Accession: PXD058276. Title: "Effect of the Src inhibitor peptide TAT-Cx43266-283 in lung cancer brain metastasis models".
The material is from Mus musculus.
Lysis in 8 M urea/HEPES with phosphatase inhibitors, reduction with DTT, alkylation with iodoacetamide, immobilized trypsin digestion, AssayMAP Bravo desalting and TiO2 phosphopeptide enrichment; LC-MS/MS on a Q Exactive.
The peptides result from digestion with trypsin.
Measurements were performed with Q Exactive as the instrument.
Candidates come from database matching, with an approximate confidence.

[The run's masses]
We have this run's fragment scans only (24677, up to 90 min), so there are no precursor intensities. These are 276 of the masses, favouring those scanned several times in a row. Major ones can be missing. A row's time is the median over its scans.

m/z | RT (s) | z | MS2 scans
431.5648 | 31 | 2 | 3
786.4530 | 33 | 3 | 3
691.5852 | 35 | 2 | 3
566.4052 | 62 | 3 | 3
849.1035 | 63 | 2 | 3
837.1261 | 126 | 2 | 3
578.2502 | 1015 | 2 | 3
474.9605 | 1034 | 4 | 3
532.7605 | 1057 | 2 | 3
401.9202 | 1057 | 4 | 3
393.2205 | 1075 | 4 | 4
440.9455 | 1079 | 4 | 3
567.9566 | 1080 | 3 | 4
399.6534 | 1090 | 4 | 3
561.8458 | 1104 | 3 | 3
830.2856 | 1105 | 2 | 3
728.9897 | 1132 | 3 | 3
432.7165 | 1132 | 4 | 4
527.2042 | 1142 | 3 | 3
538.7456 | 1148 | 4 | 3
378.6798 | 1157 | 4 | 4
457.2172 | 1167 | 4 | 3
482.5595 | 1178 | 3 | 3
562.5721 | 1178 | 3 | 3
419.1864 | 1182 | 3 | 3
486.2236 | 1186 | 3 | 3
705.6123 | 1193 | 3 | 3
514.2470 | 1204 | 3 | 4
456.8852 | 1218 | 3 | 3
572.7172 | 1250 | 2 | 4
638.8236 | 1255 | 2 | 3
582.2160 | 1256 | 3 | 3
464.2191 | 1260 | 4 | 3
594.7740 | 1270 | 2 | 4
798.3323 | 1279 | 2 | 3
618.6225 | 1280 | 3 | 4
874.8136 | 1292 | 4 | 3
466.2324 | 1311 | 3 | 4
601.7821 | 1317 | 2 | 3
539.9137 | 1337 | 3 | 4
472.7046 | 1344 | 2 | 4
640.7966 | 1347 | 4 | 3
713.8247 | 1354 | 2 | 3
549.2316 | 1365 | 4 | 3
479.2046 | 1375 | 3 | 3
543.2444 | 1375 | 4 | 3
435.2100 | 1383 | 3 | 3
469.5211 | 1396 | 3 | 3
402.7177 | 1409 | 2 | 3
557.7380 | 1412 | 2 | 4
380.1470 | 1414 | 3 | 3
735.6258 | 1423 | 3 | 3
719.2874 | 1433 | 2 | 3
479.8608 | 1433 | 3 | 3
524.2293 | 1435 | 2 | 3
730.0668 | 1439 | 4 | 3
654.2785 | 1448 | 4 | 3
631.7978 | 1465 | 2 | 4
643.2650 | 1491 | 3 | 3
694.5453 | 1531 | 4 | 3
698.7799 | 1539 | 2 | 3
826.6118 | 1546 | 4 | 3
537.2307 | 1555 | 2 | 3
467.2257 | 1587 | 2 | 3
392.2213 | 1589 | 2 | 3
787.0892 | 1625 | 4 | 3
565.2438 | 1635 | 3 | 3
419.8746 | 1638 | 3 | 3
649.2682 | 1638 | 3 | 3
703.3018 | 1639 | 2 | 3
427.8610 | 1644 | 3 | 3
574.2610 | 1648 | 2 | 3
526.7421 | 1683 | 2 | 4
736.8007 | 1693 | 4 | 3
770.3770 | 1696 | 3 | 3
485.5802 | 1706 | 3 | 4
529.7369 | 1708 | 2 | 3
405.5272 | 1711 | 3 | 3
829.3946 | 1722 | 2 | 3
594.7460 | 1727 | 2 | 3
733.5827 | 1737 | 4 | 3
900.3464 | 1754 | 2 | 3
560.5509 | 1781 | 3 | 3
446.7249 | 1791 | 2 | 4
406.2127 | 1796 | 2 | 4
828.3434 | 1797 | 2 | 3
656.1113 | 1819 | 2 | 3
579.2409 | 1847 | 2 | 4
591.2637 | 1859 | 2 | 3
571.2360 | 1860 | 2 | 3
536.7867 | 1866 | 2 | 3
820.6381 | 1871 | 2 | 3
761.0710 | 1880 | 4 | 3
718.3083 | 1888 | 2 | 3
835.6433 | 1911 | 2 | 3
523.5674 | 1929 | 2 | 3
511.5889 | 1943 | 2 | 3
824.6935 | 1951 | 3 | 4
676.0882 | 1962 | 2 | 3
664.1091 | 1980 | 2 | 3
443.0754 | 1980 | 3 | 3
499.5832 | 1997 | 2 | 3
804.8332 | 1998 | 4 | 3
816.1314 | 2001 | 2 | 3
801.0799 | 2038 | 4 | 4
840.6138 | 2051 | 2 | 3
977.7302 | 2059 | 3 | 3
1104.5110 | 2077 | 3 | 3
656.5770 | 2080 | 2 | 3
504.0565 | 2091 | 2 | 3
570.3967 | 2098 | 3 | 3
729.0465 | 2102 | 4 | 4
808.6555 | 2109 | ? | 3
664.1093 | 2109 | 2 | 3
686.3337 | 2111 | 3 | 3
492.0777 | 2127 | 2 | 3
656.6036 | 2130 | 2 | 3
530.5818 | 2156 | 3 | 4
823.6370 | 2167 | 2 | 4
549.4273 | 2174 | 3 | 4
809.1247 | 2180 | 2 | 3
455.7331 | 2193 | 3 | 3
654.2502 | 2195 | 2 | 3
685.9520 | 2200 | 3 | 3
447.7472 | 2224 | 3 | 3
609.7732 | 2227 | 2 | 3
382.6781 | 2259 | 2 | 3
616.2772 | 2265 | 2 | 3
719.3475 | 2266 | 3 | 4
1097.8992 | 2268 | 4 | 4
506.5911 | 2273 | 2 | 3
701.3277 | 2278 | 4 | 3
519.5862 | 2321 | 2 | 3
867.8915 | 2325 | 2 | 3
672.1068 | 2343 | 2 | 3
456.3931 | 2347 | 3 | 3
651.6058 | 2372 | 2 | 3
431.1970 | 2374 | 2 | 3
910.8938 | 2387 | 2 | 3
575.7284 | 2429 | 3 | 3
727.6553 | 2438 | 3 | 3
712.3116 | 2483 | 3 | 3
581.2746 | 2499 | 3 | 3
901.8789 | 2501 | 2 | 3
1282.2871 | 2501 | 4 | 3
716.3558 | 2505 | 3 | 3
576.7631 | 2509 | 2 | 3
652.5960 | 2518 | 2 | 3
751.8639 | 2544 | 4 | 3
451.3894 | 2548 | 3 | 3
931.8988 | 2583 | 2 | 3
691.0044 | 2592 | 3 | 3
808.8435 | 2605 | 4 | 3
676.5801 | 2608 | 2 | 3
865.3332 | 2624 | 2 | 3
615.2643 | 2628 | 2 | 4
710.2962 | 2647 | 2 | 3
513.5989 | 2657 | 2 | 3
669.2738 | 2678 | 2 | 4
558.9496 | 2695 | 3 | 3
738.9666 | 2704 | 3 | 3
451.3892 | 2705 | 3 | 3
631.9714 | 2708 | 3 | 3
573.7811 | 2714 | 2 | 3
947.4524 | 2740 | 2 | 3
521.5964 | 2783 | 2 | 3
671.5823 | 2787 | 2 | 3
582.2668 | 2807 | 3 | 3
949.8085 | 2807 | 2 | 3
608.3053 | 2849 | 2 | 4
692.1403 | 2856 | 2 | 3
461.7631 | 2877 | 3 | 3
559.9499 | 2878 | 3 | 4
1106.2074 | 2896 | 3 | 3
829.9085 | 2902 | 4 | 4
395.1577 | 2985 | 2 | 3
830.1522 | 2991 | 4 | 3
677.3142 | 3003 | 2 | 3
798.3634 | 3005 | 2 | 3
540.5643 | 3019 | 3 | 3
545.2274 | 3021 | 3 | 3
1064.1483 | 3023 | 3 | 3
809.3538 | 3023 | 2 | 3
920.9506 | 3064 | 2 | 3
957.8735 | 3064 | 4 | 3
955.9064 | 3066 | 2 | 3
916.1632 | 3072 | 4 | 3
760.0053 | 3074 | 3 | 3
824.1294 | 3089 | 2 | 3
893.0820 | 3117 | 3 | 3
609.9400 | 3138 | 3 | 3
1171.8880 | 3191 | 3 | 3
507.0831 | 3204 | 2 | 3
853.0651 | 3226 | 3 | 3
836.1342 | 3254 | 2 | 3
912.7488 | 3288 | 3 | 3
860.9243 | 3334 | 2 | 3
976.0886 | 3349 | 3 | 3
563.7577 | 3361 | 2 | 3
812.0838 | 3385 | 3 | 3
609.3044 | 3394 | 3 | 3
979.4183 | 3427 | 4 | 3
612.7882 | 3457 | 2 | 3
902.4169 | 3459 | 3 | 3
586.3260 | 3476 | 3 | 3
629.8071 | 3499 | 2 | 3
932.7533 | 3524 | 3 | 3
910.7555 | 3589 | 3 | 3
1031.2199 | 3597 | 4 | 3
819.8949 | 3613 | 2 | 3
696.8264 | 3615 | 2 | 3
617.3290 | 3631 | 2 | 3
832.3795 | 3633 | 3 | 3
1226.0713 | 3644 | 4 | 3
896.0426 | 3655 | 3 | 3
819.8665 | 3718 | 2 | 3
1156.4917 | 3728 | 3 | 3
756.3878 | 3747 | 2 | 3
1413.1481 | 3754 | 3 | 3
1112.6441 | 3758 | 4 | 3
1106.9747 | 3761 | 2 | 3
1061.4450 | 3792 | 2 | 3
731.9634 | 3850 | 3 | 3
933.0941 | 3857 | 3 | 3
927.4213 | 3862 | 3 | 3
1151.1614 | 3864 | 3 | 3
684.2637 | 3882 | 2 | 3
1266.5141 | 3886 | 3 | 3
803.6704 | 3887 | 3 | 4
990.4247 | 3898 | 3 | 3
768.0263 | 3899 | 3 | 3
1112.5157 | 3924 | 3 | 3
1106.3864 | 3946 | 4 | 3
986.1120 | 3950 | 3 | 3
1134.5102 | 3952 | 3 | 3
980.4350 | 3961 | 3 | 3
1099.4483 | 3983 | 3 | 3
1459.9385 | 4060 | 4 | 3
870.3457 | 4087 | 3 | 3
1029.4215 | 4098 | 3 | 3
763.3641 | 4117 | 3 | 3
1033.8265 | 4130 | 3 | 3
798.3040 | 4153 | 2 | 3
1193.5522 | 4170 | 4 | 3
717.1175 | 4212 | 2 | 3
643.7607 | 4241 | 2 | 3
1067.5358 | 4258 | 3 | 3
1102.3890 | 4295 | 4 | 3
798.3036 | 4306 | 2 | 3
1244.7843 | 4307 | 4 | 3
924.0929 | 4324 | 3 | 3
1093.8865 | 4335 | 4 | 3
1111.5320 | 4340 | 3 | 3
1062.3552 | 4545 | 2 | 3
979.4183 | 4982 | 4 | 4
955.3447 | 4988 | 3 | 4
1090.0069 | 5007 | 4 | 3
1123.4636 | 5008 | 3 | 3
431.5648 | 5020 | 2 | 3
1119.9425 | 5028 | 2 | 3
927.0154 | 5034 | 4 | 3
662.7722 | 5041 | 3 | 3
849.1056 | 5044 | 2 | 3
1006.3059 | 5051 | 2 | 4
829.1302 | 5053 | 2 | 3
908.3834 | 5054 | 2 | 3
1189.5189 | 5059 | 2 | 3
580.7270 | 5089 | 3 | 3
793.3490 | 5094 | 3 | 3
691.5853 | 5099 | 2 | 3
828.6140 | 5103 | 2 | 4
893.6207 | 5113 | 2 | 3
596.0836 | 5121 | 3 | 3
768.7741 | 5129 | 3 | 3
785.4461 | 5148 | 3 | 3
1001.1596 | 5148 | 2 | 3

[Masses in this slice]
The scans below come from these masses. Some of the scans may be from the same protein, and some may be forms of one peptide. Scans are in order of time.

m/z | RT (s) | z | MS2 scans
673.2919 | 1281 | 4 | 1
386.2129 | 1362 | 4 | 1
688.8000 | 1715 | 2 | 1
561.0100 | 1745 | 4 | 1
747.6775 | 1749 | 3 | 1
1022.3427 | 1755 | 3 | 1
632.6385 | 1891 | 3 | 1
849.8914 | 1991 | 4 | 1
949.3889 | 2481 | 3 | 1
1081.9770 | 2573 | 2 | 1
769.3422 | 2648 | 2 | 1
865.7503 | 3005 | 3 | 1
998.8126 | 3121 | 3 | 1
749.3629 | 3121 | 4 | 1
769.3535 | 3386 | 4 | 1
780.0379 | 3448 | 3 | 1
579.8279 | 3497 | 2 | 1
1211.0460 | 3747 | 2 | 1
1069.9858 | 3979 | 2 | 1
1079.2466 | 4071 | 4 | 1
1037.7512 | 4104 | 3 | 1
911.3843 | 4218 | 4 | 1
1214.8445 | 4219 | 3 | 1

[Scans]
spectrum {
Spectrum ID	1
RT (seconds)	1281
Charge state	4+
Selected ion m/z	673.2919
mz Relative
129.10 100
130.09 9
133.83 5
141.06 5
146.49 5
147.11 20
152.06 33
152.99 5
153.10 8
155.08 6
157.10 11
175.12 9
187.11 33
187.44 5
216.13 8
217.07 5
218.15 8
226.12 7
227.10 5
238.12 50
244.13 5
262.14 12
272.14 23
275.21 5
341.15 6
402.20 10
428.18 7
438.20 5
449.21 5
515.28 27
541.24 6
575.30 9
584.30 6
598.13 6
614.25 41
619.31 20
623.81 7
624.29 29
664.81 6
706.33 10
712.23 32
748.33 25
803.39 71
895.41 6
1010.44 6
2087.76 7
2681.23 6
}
Assigned peaks:
mz,ion
147.11,y1
262.14,y2
619.31,y7
706.33,y8
803.39,y9
402.20,y9(2+)
272.14,b2
712.23,b6
129.10,y1-H2O
130.09,y1-NH3
244.13,y2-H2O
341.15,b3-H3PO4
428.18,b4-H3PO4
614.25,b6-H3PO4
541.24,b11-H3PO4(2+)
Peptide call: RDS(+79.97)SEGPPGSEGHGGGQSKPSSGGGVDK
Match probability: 65%
Other candidates: RDSS(+79.97)EGPPGSEGHGGGQSKPSSGGGVDK (confidence 25%)
Localization is not certain.

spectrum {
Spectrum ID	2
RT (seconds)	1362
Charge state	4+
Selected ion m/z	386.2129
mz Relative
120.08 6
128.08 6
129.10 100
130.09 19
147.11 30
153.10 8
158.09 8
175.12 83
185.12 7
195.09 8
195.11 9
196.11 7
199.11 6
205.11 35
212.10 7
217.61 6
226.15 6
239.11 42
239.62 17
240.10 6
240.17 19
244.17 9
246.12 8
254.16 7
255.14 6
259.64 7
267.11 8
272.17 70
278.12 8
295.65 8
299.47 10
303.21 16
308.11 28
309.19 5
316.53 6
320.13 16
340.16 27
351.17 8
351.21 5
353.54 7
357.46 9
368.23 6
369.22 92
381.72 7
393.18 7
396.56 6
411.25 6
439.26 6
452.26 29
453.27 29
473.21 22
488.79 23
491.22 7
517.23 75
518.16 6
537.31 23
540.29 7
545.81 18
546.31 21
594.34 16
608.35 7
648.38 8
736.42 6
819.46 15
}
Assigned peaks:
mz,ion
175.12,y1
272.17,y2
369.22,y3
185.12,y3(2+)
129.10,b2(2+)
158.09,y1-NH3
254.16,y2-H2O
255.14,y2-NH3
452.26,y4-H3PO4
267.11,y4-NH3(2+)
648.38,y6-H3PO4
453.27,y8-H3PO4(2+)
488.79,y9-H3PO4(2+)
545.81,y10-H3PO4(2+)
594.34,y11-H3PO4(2+)
240.17,b2-NH3
195.11,int(PP)
212.10,int(PN)
226.15,int(KP)
540.29,int(PNATR)
546.31,y10-H3PO4(2+) iso1
Peptide call: KKPNATRPVT(+79.97)PPR
Match probability: 98%

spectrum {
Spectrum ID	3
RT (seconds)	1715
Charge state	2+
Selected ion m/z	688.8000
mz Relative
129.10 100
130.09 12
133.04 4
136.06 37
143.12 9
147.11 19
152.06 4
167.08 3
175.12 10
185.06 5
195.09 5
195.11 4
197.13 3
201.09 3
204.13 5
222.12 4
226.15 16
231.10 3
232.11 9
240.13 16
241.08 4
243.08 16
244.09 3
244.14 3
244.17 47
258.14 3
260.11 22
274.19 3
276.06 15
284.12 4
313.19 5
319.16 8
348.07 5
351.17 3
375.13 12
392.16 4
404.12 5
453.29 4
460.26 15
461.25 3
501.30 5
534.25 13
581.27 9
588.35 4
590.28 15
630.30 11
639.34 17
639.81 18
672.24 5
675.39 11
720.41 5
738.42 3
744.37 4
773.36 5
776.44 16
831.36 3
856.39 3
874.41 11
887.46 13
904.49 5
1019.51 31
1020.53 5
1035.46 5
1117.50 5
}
Assigned peaks:
mz,ion
147.11,y1
244.17,y2
773.36,y6
874.41,y7
260.11,b2
375.13,b3
129.10,y1-H2O
130.09,y1-NH3
226.15,y2-H2O
313.19,y3-H3PO4
460.26,y4-H3PO4
588.35,y5-H3PO4
675.39,y6-H3PO4
856.39,y7-H2O
904.49,y8-H3PO4
1019.51,y9-H3PO4
590.28,y10-H3PO4(2+)
1035.46,b9-H3PO4
232.11,a2
639.81,prec-H3PO4(2+)
276.06,int(C(+57.02)D)
404.12,int(C(+57.02)DQ)
133.04,imm C(cam)
Peptide call: VC(+57.02)DQTSKFS(+79.97)PK
Match probability: 99%

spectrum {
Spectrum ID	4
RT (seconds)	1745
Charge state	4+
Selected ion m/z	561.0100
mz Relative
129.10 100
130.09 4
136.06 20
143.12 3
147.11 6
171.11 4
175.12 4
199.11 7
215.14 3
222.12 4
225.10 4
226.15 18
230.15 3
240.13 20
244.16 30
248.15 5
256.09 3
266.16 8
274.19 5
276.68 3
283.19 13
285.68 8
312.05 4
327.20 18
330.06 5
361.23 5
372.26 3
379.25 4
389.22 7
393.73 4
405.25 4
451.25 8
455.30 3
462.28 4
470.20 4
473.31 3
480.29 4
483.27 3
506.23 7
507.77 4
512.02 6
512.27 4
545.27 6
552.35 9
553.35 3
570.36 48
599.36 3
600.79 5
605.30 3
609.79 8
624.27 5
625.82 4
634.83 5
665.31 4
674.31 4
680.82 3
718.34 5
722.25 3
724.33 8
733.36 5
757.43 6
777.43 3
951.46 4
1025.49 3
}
Assigned peaks:
mz,ion
147.11,y1
244.16,y2
372.26,y3
473.31,y4
570.36,y5
285.68,y5(2+)
266.16,b2
379.25,b3
480.29,b4
129.10,y1-H2O
130.09,y1-NH3
226.15,y2-H2O
455.30,y4-H2O
552.35,y5-H2O
276.68,y5-H2O(2+)
405.25,y7-H2O(2+)
634.83,y12-H3PO4(2+)
248.15,b2-H2O
361.23,b3-H2O
462.28,b4-H2O
777.43,b7-H3PO4
389.22,b7-H3PO4(2+)
327.20,int(KPT)
Peptide call: HKLTLS(+79.97)DGES(+79.97)GEEKPTKPK
Match probability: 90%
Other candidates: HKLT(+79.97)LSDGES(+79.97)GEEKPTKPK (confidence 10%)
Localization is not certain.

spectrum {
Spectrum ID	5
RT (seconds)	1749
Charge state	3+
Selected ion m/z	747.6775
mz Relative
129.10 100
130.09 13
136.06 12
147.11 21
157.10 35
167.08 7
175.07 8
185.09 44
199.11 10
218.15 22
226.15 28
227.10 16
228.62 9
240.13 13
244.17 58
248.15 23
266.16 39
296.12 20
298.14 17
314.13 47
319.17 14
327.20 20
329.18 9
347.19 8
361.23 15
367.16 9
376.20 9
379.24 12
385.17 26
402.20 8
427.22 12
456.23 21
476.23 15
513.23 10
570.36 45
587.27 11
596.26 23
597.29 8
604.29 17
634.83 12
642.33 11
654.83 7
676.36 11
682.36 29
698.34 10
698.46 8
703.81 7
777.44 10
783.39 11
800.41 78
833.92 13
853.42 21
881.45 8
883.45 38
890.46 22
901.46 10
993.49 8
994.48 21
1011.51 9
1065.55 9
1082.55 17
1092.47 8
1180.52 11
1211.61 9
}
Same neutral mass as scan 4, in a different charge state and at about the same time. Recurring here: scan 4's b2, b3, y1, y2 and y5.
Assigned peaks:
mz,ion
147.11,y1
244.17,y2
570.36,y5
698.46,y6
266.16,b2
379.24,b3
129.10,y1-H2O
130.09,y1-NH3
226.15,y2-H2O
634.83,y12-H3PO4(2+)
248.15,b2-H2O
361.23,b3-H2O
327.20,int(KPT)
Peptide call: HKLTLS(+79.97)DGES(+79.97)GEEKPTKPK
Match probability: 50%
Other candidates: HKLT(+79.97)LSDGES(+79.97)GEEKPTKPK (confidence 35%)
Localization is not certain.

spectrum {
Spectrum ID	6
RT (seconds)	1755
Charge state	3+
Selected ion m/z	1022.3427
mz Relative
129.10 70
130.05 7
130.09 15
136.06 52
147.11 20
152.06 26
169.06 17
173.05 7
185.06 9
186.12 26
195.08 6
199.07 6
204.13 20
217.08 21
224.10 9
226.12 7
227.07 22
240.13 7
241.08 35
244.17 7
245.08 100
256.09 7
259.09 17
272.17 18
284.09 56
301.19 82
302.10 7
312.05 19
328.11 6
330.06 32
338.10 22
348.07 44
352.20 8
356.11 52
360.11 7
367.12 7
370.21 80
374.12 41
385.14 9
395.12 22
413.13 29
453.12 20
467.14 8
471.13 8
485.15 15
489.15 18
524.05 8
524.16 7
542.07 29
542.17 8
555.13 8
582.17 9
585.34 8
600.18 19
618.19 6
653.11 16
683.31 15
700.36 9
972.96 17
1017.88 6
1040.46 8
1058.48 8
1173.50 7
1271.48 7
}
Assigned peaks:
mz,ion
147.11,y1
204.13,y2
301.19,y3
683.31,y6
1271.48,y11
302.10,b3
129.10,y1-H2O
130.09,y1-NH3
186.12,y2-H2O
370.21,y4-H3PO4
585.34,y6-H3PO4
700.36,y7-H3PO4
1173.50,y11-H3PO4
1017.88,y18-H3PO4(2+)
169.06,b2-H2O
284.09,b3-H2O
413.13,b4-H2O
542.17,b5-H2O
356.11,int(DEE-H2O)
360.11,int(DED)
374.12,int(DEE)
489.15,int(DEED)
Peptide call: EGDEEDEEDEDEDEEDENDDSKS(+79.97)PGK
Match probability: 85%
Other candidates: something else (confidence 15%)

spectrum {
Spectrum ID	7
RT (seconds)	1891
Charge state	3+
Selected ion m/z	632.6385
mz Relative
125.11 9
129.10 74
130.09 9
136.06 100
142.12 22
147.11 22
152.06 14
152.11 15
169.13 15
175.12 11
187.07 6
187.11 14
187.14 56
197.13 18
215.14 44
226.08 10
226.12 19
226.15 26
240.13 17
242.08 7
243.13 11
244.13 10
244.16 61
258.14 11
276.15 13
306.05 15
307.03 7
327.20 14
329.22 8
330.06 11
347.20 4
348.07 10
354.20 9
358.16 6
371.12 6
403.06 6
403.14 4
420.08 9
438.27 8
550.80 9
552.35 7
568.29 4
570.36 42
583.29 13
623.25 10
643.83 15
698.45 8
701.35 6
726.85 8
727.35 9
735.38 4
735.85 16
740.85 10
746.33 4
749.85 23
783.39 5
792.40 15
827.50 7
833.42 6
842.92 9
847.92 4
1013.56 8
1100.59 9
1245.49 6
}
Against scan 4, the neutral mass is about 345.12 Da lighter. The peaks in common include that scan's y1, y2 and y5.
Assigned peaks:
mz,ion
147.11,y1
244.16,y2
570.36,y5
698.45,y6
827.50,y7
1013.56,y9
1100.59,y10
550.80,y10(2+)
643.83,y12(2+)
701.35,y13(2+)
215.14,b2
129.10,y1-H2O
130.09,y1-NH3
226.15,y2-H2O
552.35,y5-H2O
735.85,y14-H3PO4(2+)
792.40,y15-H3PO4(2+)
842.92,y16-H3PO4(2+)
197.13,b2-H2O
187.14,a2
327.20,int(KPT)
403.14,int(ESGE)
Peptide call: LTLS(+79.97)DGESGEEKPTKPK
Match probability: 99%

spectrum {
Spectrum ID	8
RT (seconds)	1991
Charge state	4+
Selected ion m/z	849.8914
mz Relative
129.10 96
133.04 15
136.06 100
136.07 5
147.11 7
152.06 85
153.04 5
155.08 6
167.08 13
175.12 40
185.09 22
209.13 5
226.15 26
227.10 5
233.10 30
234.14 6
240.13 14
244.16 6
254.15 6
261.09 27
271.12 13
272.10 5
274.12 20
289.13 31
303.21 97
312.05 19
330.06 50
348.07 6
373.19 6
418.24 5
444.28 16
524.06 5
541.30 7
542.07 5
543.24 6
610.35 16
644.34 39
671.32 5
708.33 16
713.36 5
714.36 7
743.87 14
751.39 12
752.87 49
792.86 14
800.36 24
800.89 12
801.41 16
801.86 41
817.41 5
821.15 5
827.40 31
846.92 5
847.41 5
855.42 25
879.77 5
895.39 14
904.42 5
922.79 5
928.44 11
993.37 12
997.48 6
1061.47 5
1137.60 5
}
Assigned peaks:
mz,ion
175.12,y1
303.21,y2
418.24,y3
644.34,y5
271.12,y6(3+)
904.42,y15(2+)
261.09,b2
713.36,y6-H3PO4
827.40,y7-H3PO4
855.42,y15-H3PO4(2+)
928.44,b18-NH3(2+)
233.10,a2
254.15,int(PGV)
541.30,int(PSVKE)
543.24,int(PGVSSD)
133.04,imm C(cam)
Peptide call: EMLC(+57.02)KPGVSSDGAEKPSVKEENVNS(+79.97)PEDKR
Match probability: 90%

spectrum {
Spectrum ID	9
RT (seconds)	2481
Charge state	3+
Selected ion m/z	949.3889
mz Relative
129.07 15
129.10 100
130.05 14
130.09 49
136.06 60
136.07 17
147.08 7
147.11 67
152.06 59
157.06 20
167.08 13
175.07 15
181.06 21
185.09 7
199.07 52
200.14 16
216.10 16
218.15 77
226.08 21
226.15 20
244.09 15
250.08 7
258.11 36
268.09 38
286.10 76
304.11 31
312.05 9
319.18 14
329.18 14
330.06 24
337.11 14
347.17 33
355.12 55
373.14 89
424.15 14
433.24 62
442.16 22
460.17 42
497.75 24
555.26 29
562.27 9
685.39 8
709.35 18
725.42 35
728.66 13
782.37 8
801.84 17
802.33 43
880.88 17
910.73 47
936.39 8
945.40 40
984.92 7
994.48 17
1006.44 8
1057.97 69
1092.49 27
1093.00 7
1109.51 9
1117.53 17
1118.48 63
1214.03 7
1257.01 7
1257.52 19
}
Assigned peaks:
mz,ion
147.11,y1
218.15,y2
433.24,y4
709.35,y6
994.48,y8
497.75,y8(2+)
1109.51,y9
555.26,y9(2+)
880.88,y14(2+)
945.40,y15(2+)
1057.97,y17(2+)
130.05,b1
304.11,b3
129.10,y1-H2O
130.09,y1-NH3
200.14,y2-H2O
329.18,y3-NH3
1092.49,y9-NH3
936.39,y15-H2O(2+)
199.07,b2-H2O
286.10,b3-H2O
373.14,b4-H2O
460.17,b5-H2O
147.08,int(SS-CO)
157.06,int(SS-H2O)
175.07,int(SS)
216.10,int(SQ)
226.15,int(PK)
136.07,imm Y
Peptide call: (+42.01)-SSSSSSS(+79.97)PKEETYEEDREFESQAK
Match probability: 75%
Other candidates: (+42.01)-SSSS(+79.97)SSSPKEETYEEDREFESQAK (confidence 5%); something else (confidence 20%)
Localization is not certain.

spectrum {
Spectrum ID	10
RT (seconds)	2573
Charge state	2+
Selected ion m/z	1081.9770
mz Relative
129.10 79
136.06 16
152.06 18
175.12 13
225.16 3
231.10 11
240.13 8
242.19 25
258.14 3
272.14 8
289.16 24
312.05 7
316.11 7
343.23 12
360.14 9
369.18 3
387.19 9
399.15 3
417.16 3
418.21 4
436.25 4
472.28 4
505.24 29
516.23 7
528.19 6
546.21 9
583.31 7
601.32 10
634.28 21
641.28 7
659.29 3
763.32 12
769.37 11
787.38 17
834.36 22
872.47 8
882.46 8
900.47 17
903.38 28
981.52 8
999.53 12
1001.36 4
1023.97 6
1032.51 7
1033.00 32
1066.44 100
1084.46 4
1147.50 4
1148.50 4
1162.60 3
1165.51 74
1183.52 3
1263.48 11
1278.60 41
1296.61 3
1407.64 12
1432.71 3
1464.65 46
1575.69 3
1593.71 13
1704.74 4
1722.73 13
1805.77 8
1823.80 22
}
Assigned peaks:
mz,ion
175.12,y1
289.16,y2
418.21,y3
505.24,y4
634.28,y5
763.32,y6
834.36,y7
1001.36,y8
1263.48,y10
242.19,b2
343.23,b3
472.28,b4
601.32,b5
787.38,b7
900.47,b8
999.53,b9
1162.60,b10
272.14,y2-NH3
903.38,y8-H3PO4
1066.44,y9-H3PO4
1165.51,y10-H3PO4
1278.60,y11-H3PO4
1407.64,y12-H3PO4
1464.65,y13-H3PO4
1593.71,y14-H3PO4
1722.73,y15-H3PO4
1823.80,y16-H3PO4
225.16,b2-NH3
583.31,b5-H2O
769.37,b7-H2O
882.46,b8-H2O
981.52,b9-H2O
872.47,a8
231.10,int(TE)
316.11,int(EEG)
360.14,int(TEE)
417.16,int(TEEG)
Peptide call: LKTEEGEIVYS(+79.97)AEESENR
Match probability: 99%

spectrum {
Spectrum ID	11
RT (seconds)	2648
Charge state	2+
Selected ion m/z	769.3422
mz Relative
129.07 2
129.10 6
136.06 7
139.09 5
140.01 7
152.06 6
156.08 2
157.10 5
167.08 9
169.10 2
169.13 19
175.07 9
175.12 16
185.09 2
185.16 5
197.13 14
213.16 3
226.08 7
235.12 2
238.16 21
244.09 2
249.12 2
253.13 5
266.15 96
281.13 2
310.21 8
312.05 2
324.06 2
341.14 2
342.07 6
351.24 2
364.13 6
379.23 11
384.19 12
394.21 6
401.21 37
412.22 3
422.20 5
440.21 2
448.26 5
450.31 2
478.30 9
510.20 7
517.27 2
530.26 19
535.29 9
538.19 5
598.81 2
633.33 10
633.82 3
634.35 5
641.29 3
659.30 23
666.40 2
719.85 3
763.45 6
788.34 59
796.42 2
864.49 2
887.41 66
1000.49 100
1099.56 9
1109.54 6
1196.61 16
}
Assigned peaks:
mz,ion
175.12,y1
401.21,y3
530.26,y4
659.30,y5
788.34,y6
887.41,y7
1000.49,y8
1099.56,y9
1196.61,y10
598.81,y10(2+)
175.07,b2
342.07,b3
538.19,b5
384.19,y3-NH3
641.29,y5-H2O
633.33,y11-H3PO4(2+)
244.09,b3-H3PO4
324.06,b3-H2O
341.14,b4-H3PO4
440.21,b5-H3PO4
510.20,a5
169.13,int(PV-CO)
185.16,int(VL-CO)
197.13,int(PV)
213.16,int(VL)
310.21,int(PVL)
364.13,int(S(+79.97)PV)
Peptide call: SSS(+79.97)PVLVEEEPER
Match probability: 98%

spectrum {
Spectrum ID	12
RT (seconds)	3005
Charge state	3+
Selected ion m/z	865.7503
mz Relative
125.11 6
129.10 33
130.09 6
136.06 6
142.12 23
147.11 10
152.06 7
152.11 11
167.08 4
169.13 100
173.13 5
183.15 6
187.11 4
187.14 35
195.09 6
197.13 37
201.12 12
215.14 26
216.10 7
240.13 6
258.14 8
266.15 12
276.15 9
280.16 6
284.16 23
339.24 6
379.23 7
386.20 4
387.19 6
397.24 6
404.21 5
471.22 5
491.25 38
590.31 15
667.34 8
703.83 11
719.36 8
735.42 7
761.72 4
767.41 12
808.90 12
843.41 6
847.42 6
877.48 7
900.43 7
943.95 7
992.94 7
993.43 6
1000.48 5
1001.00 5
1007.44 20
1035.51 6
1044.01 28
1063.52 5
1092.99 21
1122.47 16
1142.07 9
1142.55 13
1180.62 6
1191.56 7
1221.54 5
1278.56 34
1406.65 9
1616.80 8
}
Assigned peaks:
mz,ion
147.11,y1
276.15,y2
404.21,y3
491.25,y4
590.31,y5
719.36,y6
847.42,y7
1007.44,y8
1122.47,y9
1221.54,y10
1278.56,y11
1406.65,y12
703.83,y12(2+)
1616.80,y14
808.90,y14(2+)
992.94,y17(2+)
1092.99,y19(2+)
215.14,b2
129.10,y1-H2O
130.09,y1-NH3
258.14,y2-H2O
386.20,y3-H2O
387.19,y3-NH3
843.41,y15-H3PO4(2+)
900.43,y16-H3PO4(2+)
943.95,y17-H3PO4(2+)
1000.48,y18-H3PO4(2+)
1142.07,y21-H3PO4(2+)
197.13,b2-H2O
187.14,a2
173.13,int(SL-CO)
187.11,int(VS)
201.12,int(SL)
216.10,int(SQ)
266.15,int(PVS-H2O)
284.16,int(PVS)
339.24,int(PIK)
397.24,int(PVSL)
Peptide call: LTPVSLSNS(+79.97)PIKGVDC(+57.02)QEVSQEK
Match probability: 98%

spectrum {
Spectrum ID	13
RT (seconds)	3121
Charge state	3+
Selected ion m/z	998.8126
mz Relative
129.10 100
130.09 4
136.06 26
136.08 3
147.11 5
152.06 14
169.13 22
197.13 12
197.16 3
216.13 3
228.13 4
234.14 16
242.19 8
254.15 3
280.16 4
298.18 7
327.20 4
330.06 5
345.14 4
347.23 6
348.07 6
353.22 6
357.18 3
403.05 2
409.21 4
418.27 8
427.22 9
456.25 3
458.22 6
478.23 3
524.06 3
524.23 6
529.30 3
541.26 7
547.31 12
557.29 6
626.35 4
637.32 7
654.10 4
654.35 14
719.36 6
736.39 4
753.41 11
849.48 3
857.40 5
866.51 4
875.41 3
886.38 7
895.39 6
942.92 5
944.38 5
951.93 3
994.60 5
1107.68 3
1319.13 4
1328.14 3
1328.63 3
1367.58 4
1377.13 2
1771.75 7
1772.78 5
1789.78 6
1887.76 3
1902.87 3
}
Assigned peaks:
mz,ion
147.11,y1
234.14,y2
347.23,y3
418.27,y4
547.31,y5
719.36,y7
1887.76,y17
944.38,y17(2+)
1377.13,y25(2+)
242.19,b2
994.60,b9
1107.68,b10
129.10,y1-H2O
130.09,y1-NH3
216.13,y2-H2O
529.30,y5-H2O
875.41,y9-H3PO4
1367.58,y13-H3PO4
1789.78,y17-H3PO4
895.39,y17-H3PO4(2+)
1902.87,y18-H3PO4
951.93,y18-H3PO4(2+)
1328.14,y25-H3PO4(2+)
280.16,int(PVT-H2O)
298.18,int(PVT)
327.20,int(NLV)
345.14,int(TEN)
357.18,int(ENL)
427.22,int(PVTE)
456.25,int(ENLV)
458.22,int(TENL)
541.26,int(PVTEN)
654.35,int(PVTENL)
Peptide call: IKPVTENLVLPSHTGFC(+57.02)QSS(+79.97)GDEALSK
Match probability: 45%
Other candidates: IKPVTENLVLPSHTGFC(+57.02)QS(+79.97)SGDEALSK (confidence 40%)
Localization is not certain.

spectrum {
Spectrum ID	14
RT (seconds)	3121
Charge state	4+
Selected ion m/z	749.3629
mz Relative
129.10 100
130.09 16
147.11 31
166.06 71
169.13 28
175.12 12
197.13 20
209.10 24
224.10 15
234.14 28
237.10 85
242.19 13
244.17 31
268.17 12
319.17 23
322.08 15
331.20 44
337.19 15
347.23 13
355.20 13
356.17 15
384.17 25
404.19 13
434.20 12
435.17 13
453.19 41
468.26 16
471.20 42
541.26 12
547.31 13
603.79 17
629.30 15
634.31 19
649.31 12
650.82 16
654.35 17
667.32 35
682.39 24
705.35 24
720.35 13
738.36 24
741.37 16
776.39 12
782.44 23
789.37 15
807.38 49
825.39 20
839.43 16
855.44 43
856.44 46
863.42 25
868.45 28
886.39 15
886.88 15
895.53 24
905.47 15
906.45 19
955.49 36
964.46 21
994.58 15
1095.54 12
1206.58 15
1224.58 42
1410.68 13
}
Assigned peaks:
mz,ion
147.11,y1
234.14,y2
347.23,y3
547.31,y5
242.19,b2
782.44,b7
895.53,b8
994.58,b9
129.10,y1-H2O
130.09,y1-NH3
Peptide call: IKPVTENLVLPSHTGFC(+57.02)QSS(+79.97)GDEALSK
Match probability: 40%
Other candidates: IKPVTENLVLPSHTGFC(+57.02)QS(+79.97)SGDEALSK (confidence 35%); IKPVTENLVLPS(+79.97)HTGFC(+57.02)QSSGDEALSK (confidence 10%); something else (confidence 15%)
Localization is not certain.

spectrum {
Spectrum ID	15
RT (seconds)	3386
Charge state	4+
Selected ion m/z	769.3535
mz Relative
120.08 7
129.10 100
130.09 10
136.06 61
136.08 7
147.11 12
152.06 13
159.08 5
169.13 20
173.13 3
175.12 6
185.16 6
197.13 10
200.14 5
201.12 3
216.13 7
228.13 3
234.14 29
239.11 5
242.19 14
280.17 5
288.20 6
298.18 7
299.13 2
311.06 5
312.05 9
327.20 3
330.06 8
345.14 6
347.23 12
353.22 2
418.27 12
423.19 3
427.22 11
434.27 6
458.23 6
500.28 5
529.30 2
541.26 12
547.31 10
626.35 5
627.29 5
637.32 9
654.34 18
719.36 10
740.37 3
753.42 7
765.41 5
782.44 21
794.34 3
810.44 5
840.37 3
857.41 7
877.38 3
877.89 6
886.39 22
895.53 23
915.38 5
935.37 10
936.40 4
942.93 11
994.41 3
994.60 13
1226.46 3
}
Assigned peaks:
mz,ion
147.11,y1
234.14,y2
347.23,y3
418.27,y4
547.31,y5
719.36,y7
242.19,b2
782.44,b7
895.53,b8
994.60,b9
886.39,b23(3+)
129.10,y1-H2O
130.09,y1-NH3
216.13,y2-H2O
201.12,y4-NH3(2+)
529.30,y5-H2O
935.37,y17-H3PO4(2+)
765.41,b7-NH3
280.17,int(PVT-H2O)
298.18,int(PVT)
327.20,int(NLV)
345.14,int(TEN)
427.22,int(PVTE)
458.23,int(TENL)
541.26,int(PVTEN)
627.29,int(PSHTGF)
654.34,int(PVTENL)
120.08,imm F
Peptide call: IKPVTENLVLPSHTGFC(+57.02)QS(+79.97)S(+79.97)GDEALSK
Match probability: 30%
Other candidates: IKPVTENLVLPS(+79.97)HTGFC(+57.02)QS(+79.97)SGDEALSK (confidence 25%); IKPVTENLVLPS(+79.97)HTGFC(+57.02)QSS(+79.97)GDEALSK (confidence 20%); IKPVTENLVLPSHT(+79.97)GFC(+57.02)QS(+79.97)SGDEALSK (confidence 10%); something else (confidence 15%)
Localization is not certain.

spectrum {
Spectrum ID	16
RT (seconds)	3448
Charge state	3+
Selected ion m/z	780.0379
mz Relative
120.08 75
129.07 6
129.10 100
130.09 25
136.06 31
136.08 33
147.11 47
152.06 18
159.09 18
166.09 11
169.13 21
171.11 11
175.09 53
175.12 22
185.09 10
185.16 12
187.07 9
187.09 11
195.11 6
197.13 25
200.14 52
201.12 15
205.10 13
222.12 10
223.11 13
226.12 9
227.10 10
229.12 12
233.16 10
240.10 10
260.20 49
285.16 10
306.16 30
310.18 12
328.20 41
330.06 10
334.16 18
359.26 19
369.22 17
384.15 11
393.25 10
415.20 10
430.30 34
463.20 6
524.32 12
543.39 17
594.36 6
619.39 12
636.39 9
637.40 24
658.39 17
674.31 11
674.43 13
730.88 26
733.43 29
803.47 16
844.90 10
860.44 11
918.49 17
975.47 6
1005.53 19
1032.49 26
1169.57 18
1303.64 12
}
Assigned peaks:
mz,ion
147.11,y1
260.20,y2
359.26,y3
430.30,y4
543.39,y5
674.43,y6
803.47,y7
918.49,y8
1005.53,y9
200.14,b2
328.20,b3
524.32,b5
637.40,b6
129.10,y1-H2O
130.09,y1-NH3
310.18,b3-H2O
619.39,b6-H2O
Peptide call: AKQPVIGDQNS(+79.97)DSDEMLAVLK
Match probability: 95%

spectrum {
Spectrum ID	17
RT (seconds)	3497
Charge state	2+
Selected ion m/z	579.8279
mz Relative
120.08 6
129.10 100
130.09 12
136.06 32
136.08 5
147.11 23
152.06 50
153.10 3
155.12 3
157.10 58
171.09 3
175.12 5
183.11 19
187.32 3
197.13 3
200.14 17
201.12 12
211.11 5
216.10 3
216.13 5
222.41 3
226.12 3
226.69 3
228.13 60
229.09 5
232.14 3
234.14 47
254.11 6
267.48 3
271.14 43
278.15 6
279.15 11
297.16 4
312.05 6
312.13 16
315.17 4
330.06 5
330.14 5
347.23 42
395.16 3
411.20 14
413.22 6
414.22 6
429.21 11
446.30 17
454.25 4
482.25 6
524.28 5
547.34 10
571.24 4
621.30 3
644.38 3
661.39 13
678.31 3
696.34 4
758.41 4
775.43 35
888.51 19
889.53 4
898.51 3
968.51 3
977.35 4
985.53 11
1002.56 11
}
Assigned peaks: -
Peptide call: no reliable match

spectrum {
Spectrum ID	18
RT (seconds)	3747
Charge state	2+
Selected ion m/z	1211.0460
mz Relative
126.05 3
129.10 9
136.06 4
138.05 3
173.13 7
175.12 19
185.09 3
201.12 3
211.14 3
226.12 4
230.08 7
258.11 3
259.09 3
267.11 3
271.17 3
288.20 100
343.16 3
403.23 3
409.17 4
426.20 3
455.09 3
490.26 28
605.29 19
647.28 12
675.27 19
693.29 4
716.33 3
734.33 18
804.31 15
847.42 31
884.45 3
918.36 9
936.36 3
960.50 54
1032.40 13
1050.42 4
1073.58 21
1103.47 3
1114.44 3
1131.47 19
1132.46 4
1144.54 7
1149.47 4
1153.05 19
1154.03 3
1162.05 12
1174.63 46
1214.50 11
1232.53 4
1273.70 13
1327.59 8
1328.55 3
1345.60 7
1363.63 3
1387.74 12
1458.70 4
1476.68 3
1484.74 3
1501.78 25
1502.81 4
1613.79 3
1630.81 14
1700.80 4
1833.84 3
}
Assigned peaks:
mz,ion
175.12,y1
288.20,y2
403.23,y3
490.26,y4
605.29,y5
734.33,y6
847.42,y7
960.50,y8
1073.58,y9
1174.63,y10
1273.70,y11
1387.74,y12
1501.78,y13
1630.81,y14
884.45,y15(2+)
259.09,b2
271.17,y2-NH3
716.33,y6-H2O
1484.74,y13-NH3
1613.79,y14-NH3
693.29,b6-H3PO4
936.36,b8-H3PO4
1050.42,b9-H3PO4
1149.47,b10-H3PO4
1476.68,b13-H3PO4
1833.84,b16-H3PO4
1162.05,prec-H3PO4(2+)
173.13,int(VT-CO)
201.12,int(VT)
267.11,int(HE)
Peptide call: EEIS(+79.97)DHENNVTILLEDSDLR
Match probability: 99%

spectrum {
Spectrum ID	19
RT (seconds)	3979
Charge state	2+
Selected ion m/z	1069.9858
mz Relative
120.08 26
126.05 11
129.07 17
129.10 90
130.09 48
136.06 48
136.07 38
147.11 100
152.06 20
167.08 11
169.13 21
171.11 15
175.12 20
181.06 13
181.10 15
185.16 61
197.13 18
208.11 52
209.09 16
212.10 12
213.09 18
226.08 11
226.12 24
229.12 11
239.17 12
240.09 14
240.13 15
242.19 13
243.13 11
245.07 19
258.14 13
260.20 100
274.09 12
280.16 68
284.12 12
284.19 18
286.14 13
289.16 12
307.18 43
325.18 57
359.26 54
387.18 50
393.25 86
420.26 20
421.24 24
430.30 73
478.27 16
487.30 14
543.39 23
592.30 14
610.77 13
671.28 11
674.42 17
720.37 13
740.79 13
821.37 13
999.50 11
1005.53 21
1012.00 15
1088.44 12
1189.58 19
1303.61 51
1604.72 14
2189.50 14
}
Relative to scan 16, the neutral mass is about 199.13 Da lighter. Shared peaks include that scan's y1, y2, y3, y4, y5, y6 and y9. Moved by the same mass: that scan's b5 to 325.18 (b3 here).
Assigned peaks:
mz,ion
147.11,y1
260.20,y2
359.26,y3
430.30,y4
543.39,y5
674.42,y6
1005.53,y9
226.12,b2
325.18,b3
129.10,y1-H2O
130.09,y1-NH3
242.19,y2-H2O
1189.58,y11-H3PO4
1303.61,y12-H3PO4
208.11,b2-H2O
209.09,b2-NH3
307.18,b3-H2O
420.26,b4-H2O
421.24,b4-NH3
478.27,b5-NH3
592.30,b6-H2O
720.37,b7-H2O
169.13,int(PV-CO)
171.11,int(IG)
197.13,int(PV)
245.07,int(DE)
284.19,int(LAV)
286.14,int(IGD)
Peptide call: QPVIGDQNS(+79.97)DSDEMLAVLK
Match probability: 95%

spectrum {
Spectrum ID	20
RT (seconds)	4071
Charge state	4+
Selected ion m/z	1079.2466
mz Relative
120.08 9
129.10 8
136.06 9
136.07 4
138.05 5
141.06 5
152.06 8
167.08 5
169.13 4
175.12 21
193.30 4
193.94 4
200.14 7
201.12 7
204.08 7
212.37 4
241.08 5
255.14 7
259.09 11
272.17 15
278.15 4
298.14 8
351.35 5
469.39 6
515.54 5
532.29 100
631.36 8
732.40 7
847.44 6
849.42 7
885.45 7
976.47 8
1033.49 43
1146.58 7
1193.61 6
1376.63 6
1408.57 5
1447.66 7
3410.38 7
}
Assigned peaks:
mz,ion
175.12,y1
272.17,y2
532.29,y4
631.36,y5
732.40,y6
847.44,y7
976.47,y8
1033.49,y9
1146.58,y10
1376.63,y12
255.14,y2-NH3
298.14,b3-H3PO4
885.45,b8-H3PO4
201.12,int(TV)
136.07,imm Y
Peptide call: DS(+79.97)ILHLHSPTQVDSGITDN(+0.98)GGGTLDVNIDDIGEDTVPYPR
Match probability: 65%
Other candidates: DS(+79.97)ILHLHSPTQVDSGITDNGGGTLDVN(+0.98)IDDIGEDTVPYPR (confidence 10%); something else (confidence 25%)

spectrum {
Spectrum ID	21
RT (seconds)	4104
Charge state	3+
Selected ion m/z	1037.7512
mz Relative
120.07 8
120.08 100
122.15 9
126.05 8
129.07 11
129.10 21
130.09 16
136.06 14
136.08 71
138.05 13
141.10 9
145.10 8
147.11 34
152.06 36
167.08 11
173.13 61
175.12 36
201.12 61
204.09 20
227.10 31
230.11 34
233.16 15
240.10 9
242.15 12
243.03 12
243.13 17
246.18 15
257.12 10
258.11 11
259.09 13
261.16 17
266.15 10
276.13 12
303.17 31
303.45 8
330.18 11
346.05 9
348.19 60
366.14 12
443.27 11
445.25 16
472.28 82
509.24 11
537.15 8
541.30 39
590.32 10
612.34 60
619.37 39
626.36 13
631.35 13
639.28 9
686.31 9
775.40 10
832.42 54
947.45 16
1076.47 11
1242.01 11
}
Assigned peaks:
mz,ion
147.11,y1
246.18,y2
472.28,y4
639.28,y5
201.12,b2
348.19,b3
590.32,b5
129.10,y1-H2O
130.09,y1-NH3
541.30,y5-H3PO4
612.34,y6-H3PO4
775.40,y7-H3PO4
832.42,y8-H3PO4
947.45,y9-H3PO4
330.18,b3-H2O
443.27,b4-H2O
173.13,a2
129.07,int(AG)
227.10,int(PE)
230.11,int(EQ-CO)
233.16,int(LF-CO)
240.10,int(EQ-H2O)
243.13,int(LE)
257.12,int(AGQ)
258.11,int(EQ)
259.09,int(EE)
261.16,int(LF)
120.08,imm F
136.08,imm Y
Peptide call: SLFLEQS(+79.97)SAGQYTNSDEEDGYAS(+79.97)PEVK
Match probability: 25%
Other candidates: SLFLEQSSAGQYTNS(+79.97)DEEDGYAS(+79.97)PEVK (confidence 25%); SLFLEQSS(+79.97)AGQYTNSDEEDGYAS(+79.97)PEVK (confidence 20%); SLFLEQSSAGQYT(+79.97)NSDEEDGYAS(+79.97)PEVK (confidence 10%); something else (confidence 20%)
Localization is not certain.

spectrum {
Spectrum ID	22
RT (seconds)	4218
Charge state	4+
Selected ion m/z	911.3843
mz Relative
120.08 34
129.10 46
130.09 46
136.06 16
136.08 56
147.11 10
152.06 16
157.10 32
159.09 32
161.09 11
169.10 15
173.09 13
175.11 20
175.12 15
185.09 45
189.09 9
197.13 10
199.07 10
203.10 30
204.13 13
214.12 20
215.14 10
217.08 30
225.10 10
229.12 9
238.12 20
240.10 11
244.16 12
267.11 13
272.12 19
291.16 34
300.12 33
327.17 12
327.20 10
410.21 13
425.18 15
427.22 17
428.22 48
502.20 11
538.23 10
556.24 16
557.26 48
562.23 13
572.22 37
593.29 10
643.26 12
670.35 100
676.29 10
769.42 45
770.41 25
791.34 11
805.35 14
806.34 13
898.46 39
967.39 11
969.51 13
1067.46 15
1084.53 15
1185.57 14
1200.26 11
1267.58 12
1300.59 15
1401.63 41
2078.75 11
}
Assigned peaks:
mz,ion
147.11,y1
204.13,y2
291.16,y3
428.22,y4
557.26,y5
670.35,y6
769.42,y7
898.46,y8
1084.53,y10
1185.57,y11
593.29,y11(2+)
1300.59,y12
1401.63,y13
203.10,b2
129.10,y1-H2O
130.09,y1-NH3
410.21,y4-H2O
327.17,y6-NH3(2+)
185.09,b2-H2O
272.12,b3-H2O
175.11,a2
161.09,int(TS-CO)
169.10,int(PA)
189.09,int(TS)
199.07,int(TD-H2O)
217.08,int(TD)
225.10,int(HS)
229.12,int(EV)
267.11,int(EH)
562.23,int(PDWY)
805.35,int(PDWYKD)
120.08,imm F
136.08,imm Y
159.09,imm W
Peptide call: TTSTSNPS(+79.97)S(+79.97)PAPDWYKDFVTDTDAEVLEHSGK
Match probability: 25%
Other candidates: TTSTSNPSS(+79.97)PAPDWY(+79.97)KDFVTDTDAEVLEHSGK (confidence 15%); TTSTS(+79.97)NPSS(+79.97)PAPDWYKDFVTDTDAEVLEHSGK (confidence 15%); TTS(+79.97)TSNPSS(+79.97)PAPDWYKDFVTDTDAEVLEHSGK (confidence 5%); something else (confidence 40%)
Localization is not certain.

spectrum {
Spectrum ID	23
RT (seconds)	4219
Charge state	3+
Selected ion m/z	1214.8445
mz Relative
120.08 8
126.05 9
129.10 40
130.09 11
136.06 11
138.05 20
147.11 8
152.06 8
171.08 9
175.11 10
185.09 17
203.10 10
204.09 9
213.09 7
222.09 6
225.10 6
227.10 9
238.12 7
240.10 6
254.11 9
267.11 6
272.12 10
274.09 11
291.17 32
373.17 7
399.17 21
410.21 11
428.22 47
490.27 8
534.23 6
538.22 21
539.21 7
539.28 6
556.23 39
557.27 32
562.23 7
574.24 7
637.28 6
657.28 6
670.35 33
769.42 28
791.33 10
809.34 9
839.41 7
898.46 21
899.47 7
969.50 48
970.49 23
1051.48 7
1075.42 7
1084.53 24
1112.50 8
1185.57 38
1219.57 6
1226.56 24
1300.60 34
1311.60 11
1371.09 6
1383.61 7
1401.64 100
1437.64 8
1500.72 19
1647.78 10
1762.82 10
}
Assigned peaks:
mz,ion
147.11,y1
291.17,y3
428.22,y4
557.27,y5
670.35,y6
769.42,y7
898.46,y8
969.50,y9
1084.53,y10
1185.57,y11
1300.60,y12
1401.64,y13
1500.72,y14
1647.78,y15
1762.82,y16
1226.56,y21(2+)
203.10,b2
129.10,y1-H2O
130.09,y1-NH3
410.21,y4-H2O
185.09,b2-H2O
272.12,b3-H2O
373.17,b4-H2O
574.24,b6-H2O
175.11,a2
213.09,int(PD)
225.10,int(HS)
267.11,int(EH)
399.17,int(PDW)
490.27,int(KDFV)
562.23,int(PDWY)
120.08,imm F
Peptide call: TTSTSNPS(+79.97)S(+79.97)PAPDWYKDFVTDTDAEVLEHSGK
Match probability: 30%
Other candidates: TTSTS(+79.97)NPSS(+79.97)PAPDWYKDFVTDTDAEVLEHSGK (confidence 25%); TTS(+79.97)TSNPSS(+79.97)PAPDWYKDFVTDTDAEVLEHSGK (confidence 15%); TTSTS(+79.97)NPS(+79.97)SPAPDWYKDFVTDTDAEVLEHSGK (confidence 10%); something else (confidence 20%)
Localization is not certain.

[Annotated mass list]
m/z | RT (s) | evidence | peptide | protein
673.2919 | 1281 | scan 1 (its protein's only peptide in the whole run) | RDS(+79.97)SEGPPGSEGHGGGQSKPSSGGGVDK (site uncertain) | Snrk (rests on one peptide)
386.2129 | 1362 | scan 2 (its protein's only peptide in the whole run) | KKPNATRPVT(+79.97)PPR | Ppp1cc (rests on one peptide)
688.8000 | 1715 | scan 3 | VC(+57.02)DQTSKFS(+79.97)PK | Atrx
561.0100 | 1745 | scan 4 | HKLTLS(+79.97)DGES(+79.97)GEEKPTKPK (site uncertain) | Atrx
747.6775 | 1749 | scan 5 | HKLTLS(+79.97)DGES(+79.97)GEEKPTKPK (site uncertain) | Atrx
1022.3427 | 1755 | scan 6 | EGDEEDEEDEDEDEEDENDDSKS(+79.97)PGK | Atrx
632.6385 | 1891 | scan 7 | LTLS(+79.97)DGESGEEKPTKPK | Atrx
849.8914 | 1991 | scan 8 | EMLC(+57.02)KPGVSSDGAEKPSVKEENVNS(+79.97)PEDKR | Atrx
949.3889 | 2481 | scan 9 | (+42.01)-SSSSSSS(+79.97)PKEETYEEDREFESQAK (site uncertain) | Hnrnpll
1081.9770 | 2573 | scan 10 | LKTEEGEIVYS(+79.97)AEESENR | Hnrnpll
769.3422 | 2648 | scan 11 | SSS(+79.97)PVLVEEEPER | Phactr4
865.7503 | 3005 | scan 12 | LTPVSLSNS(+79.97)PIKGVDC(+57.02)QEVSQEK | Atrx
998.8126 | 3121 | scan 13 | IKPVTENLVLPSHTGFC(+57.02)QSS(+79.97)GDEALSK (site uncertain) | Atrx
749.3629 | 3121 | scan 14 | IKPVTENLVLPSHTGFC(+57.02)QSS(+79.97)GDEALSK (site uncertain) | Atrx
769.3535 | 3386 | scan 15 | IKPVTENLVLPSHTGFC(+57.02)QS(+79.97)S(+79.97)GDEALSK (only a guess) | Atrx, if the peptide is right
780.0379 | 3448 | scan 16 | AKQPVIGDQNS(+79.97)DSDEMLAVLK | Atrx
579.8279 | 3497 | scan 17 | unknown | -
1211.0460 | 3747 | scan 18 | EEIS(+79.97)DHENNVTILLEDSDLR | Atrx
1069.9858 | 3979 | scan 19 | QPVIGDQNS(+79.97)DSDEMLAVLK | Atrx
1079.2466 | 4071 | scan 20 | DS(+79.97)ILHLHSPTQVDSGITDN(+0.98)GGGTLDVNIDDIGEDTVPYPR (uncertain) | Rimbp2, if the peptide is right
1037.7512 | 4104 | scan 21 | SLFLEQS(+79.97)SAGQYTNSDEEDGYAS(+79.97)PEVK (site uncertain) | Rimbp2
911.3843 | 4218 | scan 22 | TTSTSNPS(+79.97)S(+79.97)PAPDWYKDFVTDTDAEVLEHSGK (only a guess) | Atrx, if the peptide is right
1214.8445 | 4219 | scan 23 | TTSTSNPS(+79.97)S(+79.97)PAPDWYKDFVTDTDAEVLEHSGK (only a guess) | Atrx, if the peptide is right

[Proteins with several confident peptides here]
- Scans 3, 4, 5, 6, 7, 8, 12, 13, 14, 16, 18 and 19: 10 peptides of Transcriptional regulator ATRX (Atrx, Q61687). These scans cover residues 307-317, 582-604, 623-642, 707-727, 888-917, 1205-1231, 1330-1348 and 1435-1460 of its 2476 residues. Scans 15, 22 and 23 may belong here too.
- Scans 9 and 10: 2 peptides of Heterogeneous nuclear ribonucleoprotein L-like (Hnrnpll, Q921F4). These scans cover residues 2-25 and 27-44 of its 591 residues.